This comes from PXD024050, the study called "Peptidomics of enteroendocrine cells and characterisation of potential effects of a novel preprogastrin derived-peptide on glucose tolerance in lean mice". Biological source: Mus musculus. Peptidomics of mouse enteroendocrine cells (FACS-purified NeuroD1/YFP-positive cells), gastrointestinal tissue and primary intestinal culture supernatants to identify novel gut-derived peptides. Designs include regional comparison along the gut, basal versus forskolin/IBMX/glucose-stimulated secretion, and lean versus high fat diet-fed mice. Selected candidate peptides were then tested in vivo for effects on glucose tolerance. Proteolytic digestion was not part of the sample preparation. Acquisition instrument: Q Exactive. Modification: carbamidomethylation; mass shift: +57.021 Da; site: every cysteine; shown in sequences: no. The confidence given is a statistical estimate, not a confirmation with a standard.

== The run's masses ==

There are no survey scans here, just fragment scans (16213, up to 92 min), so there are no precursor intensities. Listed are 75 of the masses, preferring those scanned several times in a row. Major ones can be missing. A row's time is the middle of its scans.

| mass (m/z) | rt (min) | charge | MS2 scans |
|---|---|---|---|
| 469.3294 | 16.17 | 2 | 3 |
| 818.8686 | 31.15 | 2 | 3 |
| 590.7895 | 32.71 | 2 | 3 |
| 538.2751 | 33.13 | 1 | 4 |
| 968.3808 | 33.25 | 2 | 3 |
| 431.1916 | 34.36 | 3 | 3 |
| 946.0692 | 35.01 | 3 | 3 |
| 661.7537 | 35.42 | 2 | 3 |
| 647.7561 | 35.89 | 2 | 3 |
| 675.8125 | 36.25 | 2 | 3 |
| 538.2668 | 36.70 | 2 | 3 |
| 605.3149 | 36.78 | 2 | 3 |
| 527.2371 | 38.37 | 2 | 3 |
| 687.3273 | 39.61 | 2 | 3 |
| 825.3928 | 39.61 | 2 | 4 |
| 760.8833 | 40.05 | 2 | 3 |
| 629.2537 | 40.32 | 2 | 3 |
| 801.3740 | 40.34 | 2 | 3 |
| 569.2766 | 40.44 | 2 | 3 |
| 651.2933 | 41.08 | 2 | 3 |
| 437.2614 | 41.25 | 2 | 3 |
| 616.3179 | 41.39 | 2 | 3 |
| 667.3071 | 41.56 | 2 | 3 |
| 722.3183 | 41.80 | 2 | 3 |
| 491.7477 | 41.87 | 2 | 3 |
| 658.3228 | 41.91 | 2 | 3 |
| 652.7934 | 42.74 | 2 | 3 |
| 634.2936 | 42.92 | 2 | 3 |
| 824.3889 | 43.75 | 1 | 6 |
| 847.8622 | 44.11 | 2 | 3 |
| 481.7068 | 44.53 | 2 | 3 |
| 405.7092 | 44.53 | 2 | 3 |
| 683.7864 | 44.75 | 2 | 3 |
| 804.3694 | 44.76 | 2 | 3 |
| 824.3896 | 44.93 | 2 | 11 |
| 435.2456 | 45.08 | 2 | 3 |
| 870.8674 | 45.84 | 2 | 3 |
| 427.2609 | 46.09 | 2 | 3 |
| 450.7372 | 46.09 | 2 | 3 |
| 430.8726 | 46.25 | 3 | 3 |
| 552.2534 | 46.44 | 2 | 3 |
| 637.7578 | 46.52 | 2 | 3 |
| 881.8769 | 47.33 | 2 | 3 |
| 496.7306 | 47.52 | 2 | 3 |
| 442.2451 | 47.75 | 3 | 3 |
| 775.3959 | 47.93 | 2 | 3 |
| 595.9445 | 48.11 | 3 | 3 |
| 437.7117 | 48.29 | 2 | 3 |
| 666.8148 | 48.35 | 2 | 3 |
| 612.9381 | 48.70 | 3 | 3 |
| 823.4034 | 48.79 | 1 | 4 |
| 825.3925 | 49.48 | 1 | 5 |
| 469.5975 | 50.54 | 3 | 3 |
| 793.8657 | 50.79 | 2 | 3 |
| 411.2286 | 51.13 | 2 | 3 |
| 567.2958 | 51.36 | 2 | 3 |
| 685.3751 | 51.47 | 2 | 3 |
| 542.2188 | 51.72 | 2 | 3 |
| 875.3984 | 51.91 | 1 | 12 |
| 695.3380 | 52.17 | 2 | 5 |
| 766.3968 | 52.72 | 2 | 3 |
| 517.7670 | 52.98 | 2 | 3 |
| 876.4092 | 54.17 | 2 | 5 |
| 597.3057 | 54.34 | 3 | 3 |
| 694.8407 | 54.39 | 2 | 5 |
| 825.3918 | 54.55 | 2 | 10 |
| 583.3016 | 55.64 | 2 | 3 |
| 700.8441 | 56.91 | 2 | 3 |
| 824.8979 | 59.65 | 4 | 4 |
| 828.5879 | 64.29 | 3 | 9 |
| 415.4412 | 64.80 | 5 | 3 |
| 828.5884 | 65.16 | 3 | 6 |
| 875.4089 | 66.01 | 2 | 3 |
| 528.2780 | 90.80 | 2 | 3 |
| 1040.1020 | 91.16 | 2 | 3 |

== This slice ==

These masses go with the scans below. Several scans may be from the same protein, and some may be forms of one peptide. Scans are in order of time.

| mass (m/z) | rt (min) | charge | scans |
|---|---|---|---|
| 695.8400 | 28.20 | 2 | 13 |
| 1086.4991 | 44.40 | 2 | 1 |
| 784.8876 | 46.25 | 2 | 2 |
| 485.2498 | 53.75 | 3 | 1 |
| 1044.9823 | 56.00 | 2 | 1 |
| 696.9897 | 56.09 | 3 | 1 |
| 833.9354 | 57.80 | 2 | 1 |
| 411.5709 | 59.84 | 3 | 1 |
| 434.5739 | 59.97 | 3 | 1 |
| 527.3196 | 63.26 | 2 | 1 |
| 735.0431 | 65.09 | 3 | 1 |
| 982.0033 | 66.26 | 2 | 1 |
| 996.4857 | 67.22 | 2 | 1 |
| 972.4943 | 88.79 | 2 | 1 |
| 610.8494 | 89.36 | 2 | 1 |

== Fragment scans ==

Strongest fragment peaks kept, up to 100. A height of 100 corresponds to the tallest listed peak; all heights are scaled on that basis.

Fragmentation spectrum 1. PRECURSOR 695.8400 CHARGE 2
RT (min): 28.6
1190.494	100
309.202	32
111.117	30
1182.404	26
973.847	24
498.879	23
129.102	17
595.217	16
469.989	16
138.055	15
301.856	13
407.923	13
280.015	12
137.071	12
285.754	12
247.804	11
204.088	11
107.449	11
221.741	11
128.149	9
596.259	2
Peak labels: no assignments
Leading candidate: none found

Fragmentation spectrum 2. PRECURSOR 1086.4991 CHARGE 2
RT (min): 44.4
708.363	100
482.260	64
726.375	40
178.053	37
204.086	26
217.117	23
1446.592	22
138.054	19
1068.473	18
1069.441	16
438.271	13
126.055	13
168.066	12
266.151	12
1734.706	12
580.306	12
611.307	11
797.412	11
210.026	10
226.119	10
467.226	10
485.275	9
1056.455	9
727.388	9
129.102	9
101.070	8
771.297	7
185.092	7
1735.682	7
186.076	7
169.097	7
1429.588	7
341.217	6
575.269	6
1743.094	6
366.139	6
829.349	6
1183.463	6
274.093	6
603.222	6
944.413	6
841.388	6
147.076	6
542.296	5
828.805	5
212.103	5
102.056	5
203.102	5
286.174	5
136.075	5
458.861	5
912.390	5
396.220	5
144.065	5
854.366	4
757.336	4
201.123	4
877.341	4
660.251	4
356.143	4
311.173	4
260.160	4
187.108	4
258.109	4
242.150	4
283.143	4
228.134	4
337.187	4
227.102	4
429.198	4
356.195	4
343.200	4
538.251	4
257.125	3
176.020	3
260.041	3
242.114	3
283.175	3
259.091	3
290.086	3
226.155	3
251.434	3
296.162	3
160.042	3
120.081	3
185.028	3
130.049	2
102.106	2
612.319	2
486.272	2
Peak labels:
y1 147.076
y2 260.160
y4 485.275
y5 542.296
y7 726.375
y8 797.412
b5 575.269
b14 1446.592
y1-NH3 130.049
y2-H2O 242.150
y6-H2O 611.307
y7-H2O 708.363
b14-NH3 1429.588
a2 203.102
internal PSG 242.114
internal AAAP 311.173
internal PSGPQ 467.226
internal PSGPQL 580.306
immonium Q 101.070
immonium E 102.056
Leading candidate: TETKDPSCGQEAAAPSGPQLQ
Conf.: very likely, 85%

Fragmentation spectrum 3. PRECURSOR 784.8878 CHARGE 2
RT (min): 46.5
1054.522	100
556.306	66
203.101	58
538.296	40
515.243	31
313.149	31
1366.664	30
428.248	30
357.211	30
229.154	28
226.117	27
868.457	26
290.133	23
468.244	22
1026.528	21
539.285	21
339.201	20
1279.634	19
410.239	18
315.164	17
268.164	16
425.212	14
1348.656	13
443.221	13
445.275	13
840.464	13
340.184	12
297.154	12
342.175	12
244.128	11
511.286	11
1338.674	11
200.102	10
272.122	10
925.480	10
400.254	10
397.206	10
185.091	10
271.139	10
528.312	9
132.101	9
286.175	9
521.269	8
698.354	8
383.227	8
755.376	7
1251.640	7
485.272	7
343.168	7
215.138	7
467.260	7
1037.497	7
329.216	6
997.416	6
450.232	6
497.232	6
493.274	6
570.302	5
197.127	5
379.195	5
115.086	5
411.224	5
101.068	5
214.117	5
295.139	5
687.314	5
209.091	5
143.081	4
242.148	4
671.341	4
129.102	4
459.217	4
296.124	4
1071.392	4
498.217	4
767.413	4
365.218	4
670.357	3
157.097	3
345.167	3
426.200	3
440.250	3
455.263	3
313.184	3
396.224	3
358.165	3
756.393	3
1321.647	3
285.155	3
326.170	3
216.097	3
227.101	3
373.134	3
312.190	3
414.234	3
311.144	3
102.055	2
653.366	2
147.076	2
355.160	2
Peak labels:
y2 203.101
y3 290.133
y5 515.243
b3 343.168
b5 570.302
b6 698.354
b7 755.376
b8 868.457
b9 925.480
b10 1054.522
b12 1279.634
b13 1366.664
y2-H2O 185.091
y3-H2O 272.122
y5-H2O 497.232
y5-NH3 498.217
b10-NH3 1037.497
b13-H2O 1348.656
a6 670.357
a8 840.464
a10 1026.528
a12 1251.640
a13 1338.674
internal PQS-H2O 295.139
internal PQS 313.149
internal EPQ 355.160
internal IGEP 397.206
immonium E 102.055
Leading candidate: RADLNQGIGEPQSPS
Conf.: near certain, 99%

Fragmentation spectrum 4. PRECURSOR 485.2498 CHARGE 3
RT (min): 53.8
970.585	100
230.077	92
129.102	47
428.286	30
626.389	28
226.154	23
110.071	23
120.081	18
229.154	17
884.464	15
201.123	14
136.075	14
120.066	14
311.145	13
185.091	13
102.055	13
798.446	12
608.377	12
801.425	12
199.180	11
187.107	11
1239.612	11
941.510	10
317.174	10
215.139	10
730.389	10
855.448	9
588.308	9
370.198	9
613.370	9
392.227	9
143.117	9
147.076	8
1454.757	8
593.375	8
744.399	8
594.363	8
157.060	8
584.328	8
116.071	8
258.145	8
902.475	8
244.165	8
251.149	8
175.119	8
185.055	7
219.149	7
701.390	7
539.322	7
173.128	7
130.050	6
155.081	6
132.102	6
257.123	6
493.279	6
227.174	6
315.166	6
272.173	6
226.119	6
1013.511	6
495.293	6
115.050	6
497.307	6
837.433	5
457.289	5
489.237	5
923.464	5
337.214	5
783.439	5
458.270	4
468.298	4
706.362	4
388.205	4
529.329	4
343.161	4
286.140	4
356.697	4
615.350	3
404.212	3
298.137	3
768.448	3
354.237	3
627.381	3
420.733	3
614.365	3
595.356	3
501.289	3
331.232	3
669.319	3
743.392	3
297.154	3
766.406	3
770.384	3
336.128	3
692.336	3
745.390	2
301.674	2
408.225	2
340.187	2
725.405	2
Peak labels:
y1 120.066
b2 251.149
b3 388.205
b4 501.289
b5^2 301.674
b6 730.389
b7 801.425
b8 902.475
y1-H2O 102.055
b3-H2O 370.198
b5-H2O 584.328
b6-H2O^2 356.697
b7-H2O 783.439
b8-H2O 884.464
b9-H2O 1013.511
immonium H 110.071
Leading candidate: HIHITQATETTTT
Conf.: very likely, 90%

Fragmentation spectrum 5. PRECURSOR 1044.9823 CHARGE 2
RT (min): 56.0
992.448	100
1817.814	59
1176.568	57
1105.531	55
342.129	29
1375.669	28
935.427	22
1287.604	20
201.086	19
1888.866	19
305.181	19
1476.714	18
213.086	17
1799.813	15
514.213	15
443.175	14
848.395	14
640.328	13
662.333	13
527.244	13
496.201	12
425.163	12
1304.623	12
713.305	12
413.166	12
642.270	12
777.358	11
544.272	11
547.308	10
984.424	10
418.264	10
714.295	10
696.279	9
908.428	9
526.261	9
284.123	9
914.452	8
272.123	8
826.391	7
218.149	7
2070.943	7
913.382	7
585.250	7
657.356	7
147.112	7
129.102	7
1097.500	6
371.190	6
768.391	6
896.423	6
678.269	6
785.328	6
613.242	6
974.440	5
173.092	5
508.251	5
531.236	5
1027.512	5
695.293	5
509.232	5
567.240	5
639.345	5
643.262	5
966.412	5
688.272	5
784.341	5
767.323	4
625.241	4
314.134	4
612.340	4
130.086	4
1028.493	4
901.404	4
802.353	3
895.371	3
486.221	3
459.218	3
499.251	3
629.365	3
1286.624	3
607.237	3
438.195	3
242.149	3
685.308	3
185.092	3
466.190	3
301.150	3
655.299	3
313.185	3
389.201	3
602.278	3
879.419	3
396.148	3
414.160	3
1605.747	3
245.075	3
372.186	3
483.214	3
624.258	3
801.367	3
Peak labels:
y1 147.112
y2 218.149
y3 305.181
y4 418.264
y5 547.308
y6 662.333
y7 777.358
y8 848.395
y9 935.427
y10 992.448
y11 1105.531
y12 1176.568
y13 1304.623
y14 1375.669
y15 1476.714
y16 1605.747
y18 1817.814
y19 1888.866
b2 201.086
b3 272.123
b6 613.242
b7 714.295
b8 785.328
b9 913.382
b10 984.424
b11 1097.500
y1-H2O 129.102
y1-NH3 130.086
y10-H2O 974.440
y13-H2O 1286.624
y13-NH3 1287.604
y18-H2O 1799.813
b5-H2O 466.190
b7-H2O 696.279
b8-H2O 767.323
b9-H2O 895.371
b10-H2O 966.412
a2 173.092
a6 585.250
internal PD-CO 185.092
internal PD 213.086
internal ALG 242.149
internal DE 245.075
internal APD 284.123
internal TAQ 301.150
internal QAL 313.185
internal PDE 342.129
internal TAQA 372.186
internal EAPD 413.166
internal PDET 443.175
internal PDETA 514.213
internal PDETAQ 642.270
Leading candidate: AEAPDETAQALGSADDELSAK
Conf.: near certain, 99%

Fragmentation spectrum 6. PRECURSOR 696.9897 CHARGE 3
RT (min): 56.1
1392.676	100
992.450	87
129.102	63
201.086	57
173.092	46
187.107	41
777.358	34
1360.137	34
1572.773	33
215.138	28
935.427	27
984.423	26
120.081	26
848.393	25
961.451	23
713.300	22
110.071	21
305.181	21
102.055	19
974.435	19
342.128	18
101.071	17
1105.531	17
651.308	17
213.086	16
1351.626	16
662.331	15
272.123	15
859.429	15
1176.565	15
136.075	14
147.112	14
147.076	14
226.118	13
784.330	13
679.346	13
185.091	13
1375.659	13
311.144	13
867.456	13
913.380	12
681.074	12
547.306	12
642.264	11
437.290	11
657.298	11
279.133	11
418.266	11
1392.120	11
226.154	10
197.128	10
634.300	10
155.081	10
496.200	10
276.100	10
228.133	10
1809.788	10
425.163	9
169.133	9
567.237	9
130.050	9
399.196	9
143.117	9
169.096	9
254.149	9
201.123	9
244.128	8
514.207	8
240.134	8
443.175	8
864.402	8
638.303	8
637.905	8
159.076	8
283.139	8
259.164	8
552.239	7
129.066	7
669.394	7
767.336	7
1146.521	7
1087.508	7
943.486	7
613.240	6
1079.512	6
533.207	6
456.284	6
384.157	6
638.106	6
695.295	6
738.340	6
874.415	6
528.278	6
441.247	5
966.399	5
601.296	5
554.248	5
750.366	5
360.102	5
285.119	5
Same neutral mass as scan 5, in a different charge state and at about the same time. Recurring here: scan 5's y6, y7, y8, y9, y10, y11, y12 and y14.
Peak labels:
y1 147.112
y3 305.181
y4 418.266
y5 547.306
y6 662.331
y7 777.358
y8 848.393
y9 935.427
y10 992.450
y11 1105.531
y12 1176.565
y14 1375.659
b2 201.086
b3 272.123
b6 613.240
b9 913.380
b10 984.423
y1-H2O 129.102
y2-NH3 201.123
y10-H2O 974.435
y11-H2O 1087.508
b10-H2O 966.399
a2 173.092
a3 244.128
internal PDE 342.128
internal DDE 360.102
internal PDET 443.175
immonium Q 101.071
immonium E 102.055
Leading candidate: AEAPDETAQALGSADDELSAK
Conf.: near certain, 99%

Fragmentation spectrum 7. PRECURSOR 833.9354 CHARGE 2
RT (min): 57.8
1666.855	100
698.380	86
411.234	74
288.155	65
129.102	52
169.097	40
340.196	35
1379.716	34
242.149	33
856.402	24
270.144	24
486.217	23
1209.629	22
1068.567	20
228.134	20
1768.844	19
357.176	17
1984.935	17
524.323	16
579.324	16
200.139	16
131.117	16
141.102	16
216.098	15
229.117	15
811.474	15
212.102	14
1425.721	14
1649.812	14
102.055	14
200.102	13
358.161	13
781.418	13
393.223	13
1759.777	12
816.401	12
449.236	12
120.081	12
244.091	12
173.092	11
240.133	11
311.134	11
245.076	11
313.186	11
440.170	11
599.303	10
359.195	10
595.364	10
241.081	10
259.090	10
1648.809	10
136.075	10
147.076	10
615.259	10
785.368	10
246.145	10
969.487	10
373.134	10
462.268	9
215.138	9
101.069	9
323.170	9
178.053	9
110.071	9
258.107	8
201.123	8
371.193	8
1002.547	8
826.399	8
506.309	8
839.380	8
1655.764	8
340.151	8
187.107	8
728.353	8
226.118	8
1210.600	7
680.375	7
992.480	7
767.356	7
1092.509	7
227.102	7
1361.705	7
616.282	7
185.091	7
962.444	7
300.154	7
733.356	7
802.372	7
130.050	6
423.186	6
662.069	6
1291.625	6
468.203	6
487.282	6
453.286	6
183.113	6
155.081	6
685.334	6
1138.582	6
Peak labels:
y3 288.155
y4 359.195
y5 487.282
y7 698.380
y8 811.474
y11 1068.567
y14 1425.721
b2 242.149
b3 357.176
b4 486.217
b5 599.303
b7 785.368
b8 856.402
b9 969.487
b13 1379.716
y1-H2O 102.055
y2-H2O 173.092
y3-H2O 270.144
y7-H2O 680.375
b3-NH3 340.151
b4-H2O 468.203
b7-H2O 767.356
b8-NH3 839.380
b13-H2O 1361.705
p 1666.855
internal APA 240.133
internal DAA 258.107
internal IDA 300.154
internal PNK 340.196
internal DEI 358.161
internal IDAA 371.193
internal QDE 373.134
internal PNKA 411.234
internal PNKAPA 579.324
Leading candidate: LQDEIDAALPNKAPAT
Conf.: near certain, 99%

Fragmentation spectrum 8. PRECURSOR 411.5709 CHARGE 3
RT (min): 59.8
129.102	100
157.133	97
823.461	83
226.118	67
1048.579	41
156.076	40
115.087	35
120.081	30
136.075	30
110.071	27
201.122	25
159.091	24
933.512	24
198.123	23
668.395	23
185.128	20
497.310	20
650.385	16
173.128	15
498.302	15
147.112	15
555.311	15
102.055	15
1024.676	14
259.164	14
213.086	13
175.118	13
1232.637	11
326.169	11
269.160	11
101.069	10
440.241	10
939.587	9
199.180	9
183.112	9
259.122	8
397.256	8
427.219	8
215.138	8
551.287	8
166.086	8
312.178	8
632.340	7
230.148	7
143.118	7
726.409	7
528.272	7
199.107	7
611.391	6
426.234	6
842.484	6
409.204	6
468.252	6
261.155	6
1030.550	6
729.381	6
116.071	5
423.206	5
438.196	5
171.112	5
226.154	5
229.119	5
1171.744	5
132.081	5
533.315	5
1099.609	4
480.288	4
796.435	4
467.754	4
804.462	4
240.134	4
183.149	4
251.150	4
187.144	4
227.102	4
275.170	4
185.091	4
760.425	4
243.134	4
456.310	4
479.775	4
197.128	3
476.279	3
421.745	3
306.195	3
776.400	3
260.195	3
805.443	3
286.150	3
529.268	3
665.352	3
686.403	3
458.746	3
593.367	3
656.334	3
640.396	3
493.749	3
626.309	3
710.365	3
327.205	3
Peak labels:
y1 156.076
y2 269.160
y3 397.256
y4 498.302
y5 611.391
y5^2 306.195
y6 726.409
y7 823.461
y9 1048.579
b2 185.128
y2-H2O 251.150
y4-H2O 480.288
y5-H2O 593.367
y7-H2O 805.443
y8-H2O 933.512
y8-NH3^2 467.754
y9-H2O 1030.550
a2 157.133
internal PDL 326.169
internal PDLT 427.219
internal PQPD 438.196
internal PDLTK 555.311
internal PDLTKL 668.395
immonium Q 101.069
immonium H 110.071
Leading candidate: AIPQPDLTKLH
Conf.: near certain, 99%

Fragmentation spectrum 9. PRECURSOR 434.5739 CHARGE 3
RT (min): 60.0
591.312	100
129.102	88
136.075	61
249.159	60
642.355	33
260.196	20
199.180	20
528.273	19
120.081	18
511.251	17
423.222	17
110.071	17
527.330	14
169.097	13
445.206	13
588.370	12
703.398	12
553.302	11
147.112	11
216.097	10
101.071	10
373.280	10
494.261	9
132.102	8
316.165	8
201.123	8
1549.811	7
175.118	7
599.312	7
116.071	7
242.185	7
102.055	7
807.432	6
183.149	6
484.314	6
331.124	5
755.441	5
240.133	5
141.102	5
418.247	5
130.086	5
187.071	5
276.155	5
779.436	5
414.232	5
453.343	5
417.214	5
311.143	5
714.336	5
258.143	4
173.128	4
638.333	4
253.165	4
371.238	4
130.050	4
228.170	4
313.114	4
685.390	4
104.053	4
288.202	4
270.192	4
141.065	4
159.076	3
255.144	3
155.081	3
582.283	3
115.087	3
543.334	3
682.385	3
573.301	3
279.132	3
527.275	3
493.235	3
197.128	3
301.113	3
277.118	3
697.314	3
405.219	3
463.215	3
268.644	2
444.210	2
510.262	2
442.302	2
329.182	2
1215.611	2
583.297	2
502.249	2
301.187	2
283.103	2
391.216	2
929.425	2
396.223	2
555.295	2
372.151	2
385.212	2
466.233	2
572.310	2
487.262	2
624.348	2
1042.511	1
Peak labels:
y1 132.102
y2 260.196
y3 373.280
y5 588.370
y6 703.398
b2 228.170
b4 414.232
b5 528.273
b6 599.312
b7 714.336
b9 929.425
b10 1042.511
y2-H2O 242.185
y4-NH3 484.314
y6-H2O 685.390
b4-H2O 396.223
b5-H2O 510.262
b5-NH3 511.251
b6-NH3 582.283
b7-NH3 697.314
immonium Q 101.071
immonium E 102.055
Leading candidate: KVGENADSQIKL
Conf.: near certain, 99%

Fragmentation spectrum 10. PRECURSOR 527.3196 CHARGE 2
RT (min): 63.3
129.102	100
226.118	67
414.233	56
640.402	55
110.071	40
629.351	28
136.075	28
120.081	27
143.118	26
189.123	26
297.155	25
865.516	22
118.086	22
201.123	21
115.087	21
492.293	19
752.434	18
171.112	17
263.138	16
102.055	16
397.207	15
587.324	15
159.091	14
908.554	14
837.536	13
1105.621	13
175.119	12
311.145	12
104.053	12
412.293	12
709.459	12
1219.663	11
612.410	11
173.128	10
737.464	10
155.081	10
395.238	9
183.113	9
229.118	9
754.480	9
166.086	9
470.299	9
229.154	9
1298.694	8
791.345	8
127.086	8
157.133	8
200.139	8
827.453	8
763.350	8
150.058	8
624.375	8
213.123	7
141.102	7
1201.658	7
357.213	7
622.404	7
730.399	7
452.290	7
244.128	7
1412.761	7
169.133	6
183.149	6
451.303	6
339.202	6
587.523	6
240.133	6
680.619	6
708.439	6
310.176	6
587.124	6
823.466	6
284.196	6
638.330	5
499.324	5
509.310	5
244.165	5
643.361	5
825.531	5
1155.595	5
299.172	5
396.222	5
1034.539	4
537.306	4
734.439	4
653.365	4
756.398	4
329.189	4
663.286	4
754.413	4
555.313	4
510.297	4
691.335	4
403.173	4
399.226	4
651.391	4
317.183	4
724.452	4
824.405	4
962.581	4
Peak labels: no assignments
Leading candidate: unidentified

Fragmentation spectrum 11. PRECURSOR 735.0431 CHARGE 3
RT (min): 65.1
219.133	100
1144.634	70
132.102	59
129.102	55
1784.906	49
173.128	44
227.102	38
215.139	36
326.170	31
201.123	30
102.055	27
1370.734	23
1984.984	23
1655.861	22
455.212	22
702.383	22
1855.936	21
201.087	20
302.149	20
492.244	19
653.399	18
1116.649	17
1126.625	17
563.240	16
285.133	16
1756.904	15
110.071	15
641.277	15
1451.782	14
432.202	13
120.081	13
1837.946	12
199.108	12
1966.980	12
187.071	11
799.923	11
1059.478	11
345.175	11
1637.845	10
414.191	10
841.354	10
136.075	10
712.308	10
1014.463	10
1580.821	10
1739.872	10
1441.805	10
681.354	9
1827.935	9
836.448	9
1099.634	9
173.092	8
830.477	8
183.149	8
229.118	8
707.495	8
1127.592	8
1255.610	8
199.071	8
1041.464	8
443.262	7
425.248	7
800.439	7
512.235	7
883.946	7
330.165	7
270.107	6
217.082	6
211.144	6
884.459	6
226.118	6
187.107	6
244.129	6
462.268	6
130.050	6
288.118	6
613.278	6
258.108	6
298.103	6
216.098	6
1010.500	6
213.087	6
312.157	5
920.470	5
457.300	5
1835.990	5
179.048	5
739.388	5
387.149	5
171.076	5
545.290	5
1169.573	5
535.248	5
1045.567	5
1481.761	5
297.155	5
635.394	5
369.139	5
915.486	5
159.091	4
Peak labels:
y1 132.102
y2 219.133
y10 1059.478
b3 345.175
b3^2 173.092
b4 492.244
b6 702.383
b7 830.477
b9 1045.567
b10 1144.634
b12 1370.734
b14^2 799.923
b15 1655.861
b16 1784.906
b17 1855.936
b18 1984.984
y2-H2O 201.123
y3-H2O 330.165
y10-H2O 1041.464
b10-H2O 1126.625
b13-H2O 1451.782
b14-H2O 1580.821
b15-H2O 1637.845
b16-H2O^2 883.946
b17-H2O 1837.946
b18-H2O 1966.980
a16 1756.904
a17 1827.935
internal PI-CO 183.149
internal EG 187.071
internal TD-H2O 199.071
internal PE-CO 199.108
internal EA 201.087
internal PI 211.144
internal NT 216.098
internal TD 217.082
internal PE 227.102
internal EV 229.118
internal GEA 258.108
internal AES-H2O 270.107
internal AES 288.118
internal VPE 326.170
internal EGEA 387.149
internal KNTV 443.262
internal PEVE 455.212
internal PEVEG 512.235
internal PEVEGE 641.277
internal PIKNTV 653.399
immonium E 102.055
immonium F 120.081
Leading candidate: KTDFPIKNTVPEVEGEAESI
Conf.: near certain, 98%

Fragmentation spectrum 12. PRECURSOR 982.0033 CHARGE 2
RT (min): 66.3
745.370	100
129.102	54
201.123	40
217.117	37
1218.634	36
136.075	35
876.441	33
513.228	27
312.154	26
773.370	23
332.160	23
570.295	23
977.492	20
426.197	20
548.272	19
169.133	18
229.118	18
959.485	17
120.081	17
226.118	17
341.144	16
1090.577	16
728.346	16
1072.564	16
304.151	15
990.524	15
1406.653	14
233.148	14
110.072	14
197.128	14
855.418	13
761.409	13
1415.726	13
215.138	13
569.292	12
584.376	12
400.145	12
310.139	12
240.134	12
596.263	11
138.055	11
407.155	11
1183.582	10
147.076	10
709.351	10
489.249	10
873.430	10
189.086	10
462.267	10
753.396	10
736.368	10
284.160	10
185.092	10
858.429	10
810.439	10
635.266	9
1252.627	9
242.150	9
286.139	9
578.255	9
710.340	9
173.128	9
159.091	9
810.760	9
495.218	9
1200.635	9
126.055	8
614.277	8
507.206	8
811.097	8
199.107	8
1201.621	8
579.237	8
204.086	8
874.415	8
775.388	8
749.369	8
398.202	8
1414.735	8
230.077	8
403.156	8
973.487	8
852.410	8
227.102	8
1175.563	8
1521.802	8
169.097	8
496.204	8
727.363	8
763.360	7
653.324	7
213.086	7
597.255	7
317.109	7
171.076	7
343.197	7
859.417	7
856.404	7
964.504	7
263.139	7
Peak labels:
y2 233.148
y7 745.370
y8 873.430
y11 1200.635
b2 229.118
b4 507.206
b5 635.266
b6 763.360
b7 876.441
b8 977.492
b8^2 489.249
b9 1090.577
b10 1218.634
y2-H2O 215.138
y7-H2O 727.363
y7-NH3 728.346
y8-H2O 855.418
y8-NH3 856.404
b7-H2O 858.429
b7-NH3 859.417
b8-H2O 959.485
b9-H2O 1072.564
a2 201.123
p-NH3^2 973.487
internal PVD 312.154
internal DNS 317.109
internal TLQ 343.197
internal YDQ 407.155
internal PVDN 426.197
internal PVDNS 513.228
internal PVDNST 614.277
immonium Y 136.075
Leading candidate: DIYDQKLTLQPVDNSTI
Conf.: near certain, 99%

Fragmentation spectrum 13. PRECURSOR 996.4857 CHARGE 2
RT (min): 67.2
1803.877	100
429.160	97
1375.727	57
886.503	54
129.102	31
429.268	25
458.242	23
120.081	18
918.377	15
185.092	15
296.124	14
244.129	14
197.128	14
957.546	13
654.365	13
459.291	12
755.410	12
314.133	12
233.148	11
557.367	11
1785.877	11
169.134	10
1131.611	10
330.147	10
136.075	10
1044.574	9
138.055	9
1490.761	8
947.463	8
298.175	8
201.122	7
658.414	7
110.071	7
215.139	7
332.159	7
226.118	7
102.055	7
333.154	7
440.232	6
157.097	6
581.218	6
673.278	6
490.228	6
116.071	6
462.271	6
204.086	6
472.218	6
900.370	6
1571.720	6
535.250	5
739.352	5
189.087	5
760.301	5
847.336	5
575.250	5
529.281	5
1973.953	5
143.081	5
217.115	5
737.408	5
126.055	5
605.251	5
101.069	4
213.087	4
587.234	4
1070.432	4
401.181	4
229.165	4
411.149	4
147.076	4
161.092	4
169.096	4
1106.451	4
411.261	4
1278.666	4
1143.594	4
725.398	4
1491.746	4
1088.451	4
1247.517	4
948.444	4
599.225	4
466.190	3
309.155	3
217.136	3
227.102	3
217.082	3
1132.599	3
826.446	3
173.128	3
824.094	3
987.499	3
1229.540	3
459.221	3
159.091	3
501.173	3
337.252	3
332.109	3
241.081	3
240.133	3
Peak labels:
y2 233.148
y4 429.268
y5 557.367
y6 658.414
y8 886.503
y9 957.546
y10 1044.574
y11 1131.611
y12 1278.666
y13 1375.727
y14 1490.761
y17 1803.877
b2 189.087
b11 1106.451
y2-H2O 215.139
y4-H2O 411.261
y17-H2O 1785.877
b6-H2O 599.225
b11-H2O 1088.451
a2 161.092
p-H2O^2 987.499
internal PSE-H2O 296.124
internal PVT 298.175
internal PSE 314.133
internal PMT 330.147
internal SED 332.109
internal PFS 332.159
internal PSED 429.160
internal PMTK 458.242
internal PFSSA 490.228
internal PMTKPV 654.365
internal PSEDPF 673.278
immonium E 102.055
immonium F 120.081
Leading candidate: STPSEDPFSSAPMTKPVTL
Conf.: near certain, 99%

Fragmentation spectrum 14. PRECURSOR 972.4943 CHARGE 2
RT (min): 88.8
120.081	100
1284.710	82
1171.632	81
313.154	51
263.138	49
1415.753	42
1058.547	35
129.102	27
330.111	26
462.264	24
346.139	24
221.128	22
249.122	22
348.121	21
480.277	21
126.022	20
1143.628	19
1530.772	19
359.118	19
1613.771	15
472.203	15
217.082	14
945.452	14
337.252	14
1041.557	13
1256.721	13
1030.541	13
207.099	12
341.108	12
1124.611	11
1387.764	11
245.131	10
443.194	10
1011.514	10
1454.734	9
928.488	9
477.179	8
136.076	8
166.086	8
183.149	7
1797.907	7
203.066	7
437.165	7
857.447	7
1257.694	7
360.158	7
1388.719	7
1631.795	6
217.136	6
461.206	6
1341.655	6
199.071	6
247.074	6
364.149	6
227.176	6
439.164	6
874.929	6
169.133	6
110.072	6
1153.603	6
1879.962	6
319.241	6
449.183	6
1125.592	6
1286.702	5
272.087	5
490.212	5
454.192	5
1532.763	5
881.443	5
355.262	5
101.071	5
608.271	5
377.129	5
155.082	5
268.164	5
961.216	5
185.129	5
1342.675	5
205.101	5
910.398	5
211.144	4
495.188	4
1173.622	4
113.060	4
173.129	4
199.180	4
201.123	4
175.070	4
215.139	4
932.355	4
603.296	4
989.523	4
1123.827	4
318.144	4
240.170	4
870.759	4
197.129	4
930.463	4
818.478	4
Peak labels:
y1 166.086
y2 313.154
b2 203.066
b4 377.129
b5 490.212
b6 603.296
b9 945.452
b10 1058.547
b11 1171.632
b12 1284.710
b13 1415.753
b14 1530.772
b3-H2O 272.087
b4-H2O 359.118
b5-H2O 472.203
b16-NH3^2 881.443
a2 175.070
a11 1143.628
a12 1256.721
a13 1387.764
internal SI-CO 173.129
internal LA 185.129
internal DT-H2O 199.071
internal IL-CO 199.180
internal SI 201.123
internal DT 217.082
internal LM-CO 217.136
internal TF-CO 221.128
internal IL 227.176
internal LM 245.131
internal MD 247.074
internal TF 249.122
internal MDT-H2O 330.111
internal DTF-H2O 346.139
internal MDT 348.121
internal LMD 360.158
internal DTF 364.149
internal LMDT 461.206
internal MDTF 495.188
immonium F 120.081
Leading candidate: DSSSILADRILLMDTFF
Conf.: near certain, 99%

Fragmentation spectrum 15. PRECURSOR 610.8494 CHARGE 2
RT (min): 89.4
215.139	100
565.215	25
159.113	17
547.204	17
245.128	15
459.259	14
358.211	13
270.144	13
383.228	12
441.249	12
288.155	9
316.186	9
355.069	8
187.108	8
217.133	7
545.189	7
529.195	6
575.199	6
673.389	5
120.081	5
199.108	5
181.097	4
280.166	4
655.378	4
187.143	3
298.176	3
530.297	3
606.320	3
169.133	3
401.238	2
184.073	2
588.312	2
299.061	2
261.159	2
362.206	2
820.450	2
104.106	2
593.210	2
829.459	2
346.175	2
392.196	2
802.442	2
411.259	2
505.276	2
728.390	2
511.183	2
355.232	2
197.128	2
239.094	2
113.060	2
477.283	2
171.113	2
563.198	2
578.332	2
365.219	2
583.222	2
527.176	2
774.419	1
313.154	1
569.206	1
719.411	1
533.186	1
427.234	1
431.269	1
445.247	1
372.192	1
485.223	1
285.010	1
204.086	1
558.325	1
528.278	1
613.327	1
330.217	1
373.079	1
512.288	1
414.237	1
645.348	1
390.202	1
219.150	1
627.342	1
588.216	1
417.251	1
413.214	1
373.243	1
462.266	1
Peak labels:
y2 215.139
y3 316.186
y6 673.389
y7 820.450
b2 187.108
b3 288.155
b4 401.238
y2-H2O 197.128
y3-H2O 298.176
y4-H2O 411.259
y5-H2O 558.325
y6-H2O 655.378
y7-H2O 802.442
b3-H2O 270.144
b4-H2O 383.228
b5-H2O 530.297
b6-H2O 627.342
b7-H2O 774.419
a2 159.113
a4 373.243
internal TP-CO 171.113
internal TP-H2O 181.097
internal TP 199.108
internal FP-CO 217.133
internal FP 245.128
internal LF 261.159
internal LFP 358.211
internal TLF 362.206
internal FPF 392.196
internal TLFP 459.259
internal LFPF 505.276
immonium F 120.081
Leading candidate: SVTLFPFLTPV
Conf.: near certain, 99%

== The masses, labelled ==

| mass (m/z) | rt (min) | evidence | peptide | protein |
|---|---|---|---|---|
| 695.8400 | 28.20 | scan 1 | unknown | - |
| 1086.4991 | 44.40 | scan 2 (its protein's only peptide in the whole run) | TETKDPSCGQEAAAPSGPQLQ | Acin1 (rests on one peptide) |
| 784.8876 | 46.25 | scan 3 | RADLNQGIGEPQSPS | Efhd2 |
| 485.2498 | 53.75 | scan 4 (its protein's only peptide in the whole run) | HIHITQATETTTT | Clint1 (rests on one peptide) |
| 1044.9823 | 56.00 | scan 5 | AEAPDETAQALGSADDELSAK | Efhd2 |
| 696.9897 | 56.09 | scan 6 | AEAPDETAQALGSADDELSAK | Efhd2 |
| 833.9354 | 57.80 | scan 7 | LQDEIDAALPNKAPAT | Cyp3a13 |
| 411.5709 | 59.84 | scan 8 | AIPQPDLTKLH | Pcbp2 |
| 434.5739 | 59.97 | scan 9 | KVGENADSQIKL | H1-0 |
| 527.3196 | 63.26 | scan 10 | unknown | - |
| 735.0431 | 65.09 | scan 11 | KTDFPIKNTVPEVEGEAESI | Numb |
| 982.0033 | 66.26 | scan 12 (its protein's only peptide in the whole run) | DIYDQKLTLQPVDNSTI | Cnn3 (rests on one peptide) |
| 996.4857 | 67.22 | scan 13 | STPSEDPFSSAPMTKPVTL | Numb |
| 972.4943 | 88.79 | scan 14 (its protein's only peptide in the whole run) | DSSSILADRILLMDTFF | Sec23a (or a close relative) (rests on one peptide) |
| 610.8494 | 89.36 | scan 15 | SVTLFPFLTPV | Cyp3a13 |

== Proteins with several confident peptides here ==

- Scans 3, 5 and 6: 2 peptides of EF-hand domain-containing protein D2 (Efhd2, Q9D8Y0). These scans cover residues 38-58 and 62-76 of its 240 residues.
- Scans 7 and 15: 2 peptides of Cytochrome P450 3A13 (Cyp3a13, Q64464). These scans cover residues 222-232 and 331-346 of its 503 residues.
- Scans 11 and 13: 2 peptides of Protein numb homolog (Numb, Q9QZS3). These scans cover residues 308-327 and 339-357 of its 653 residues.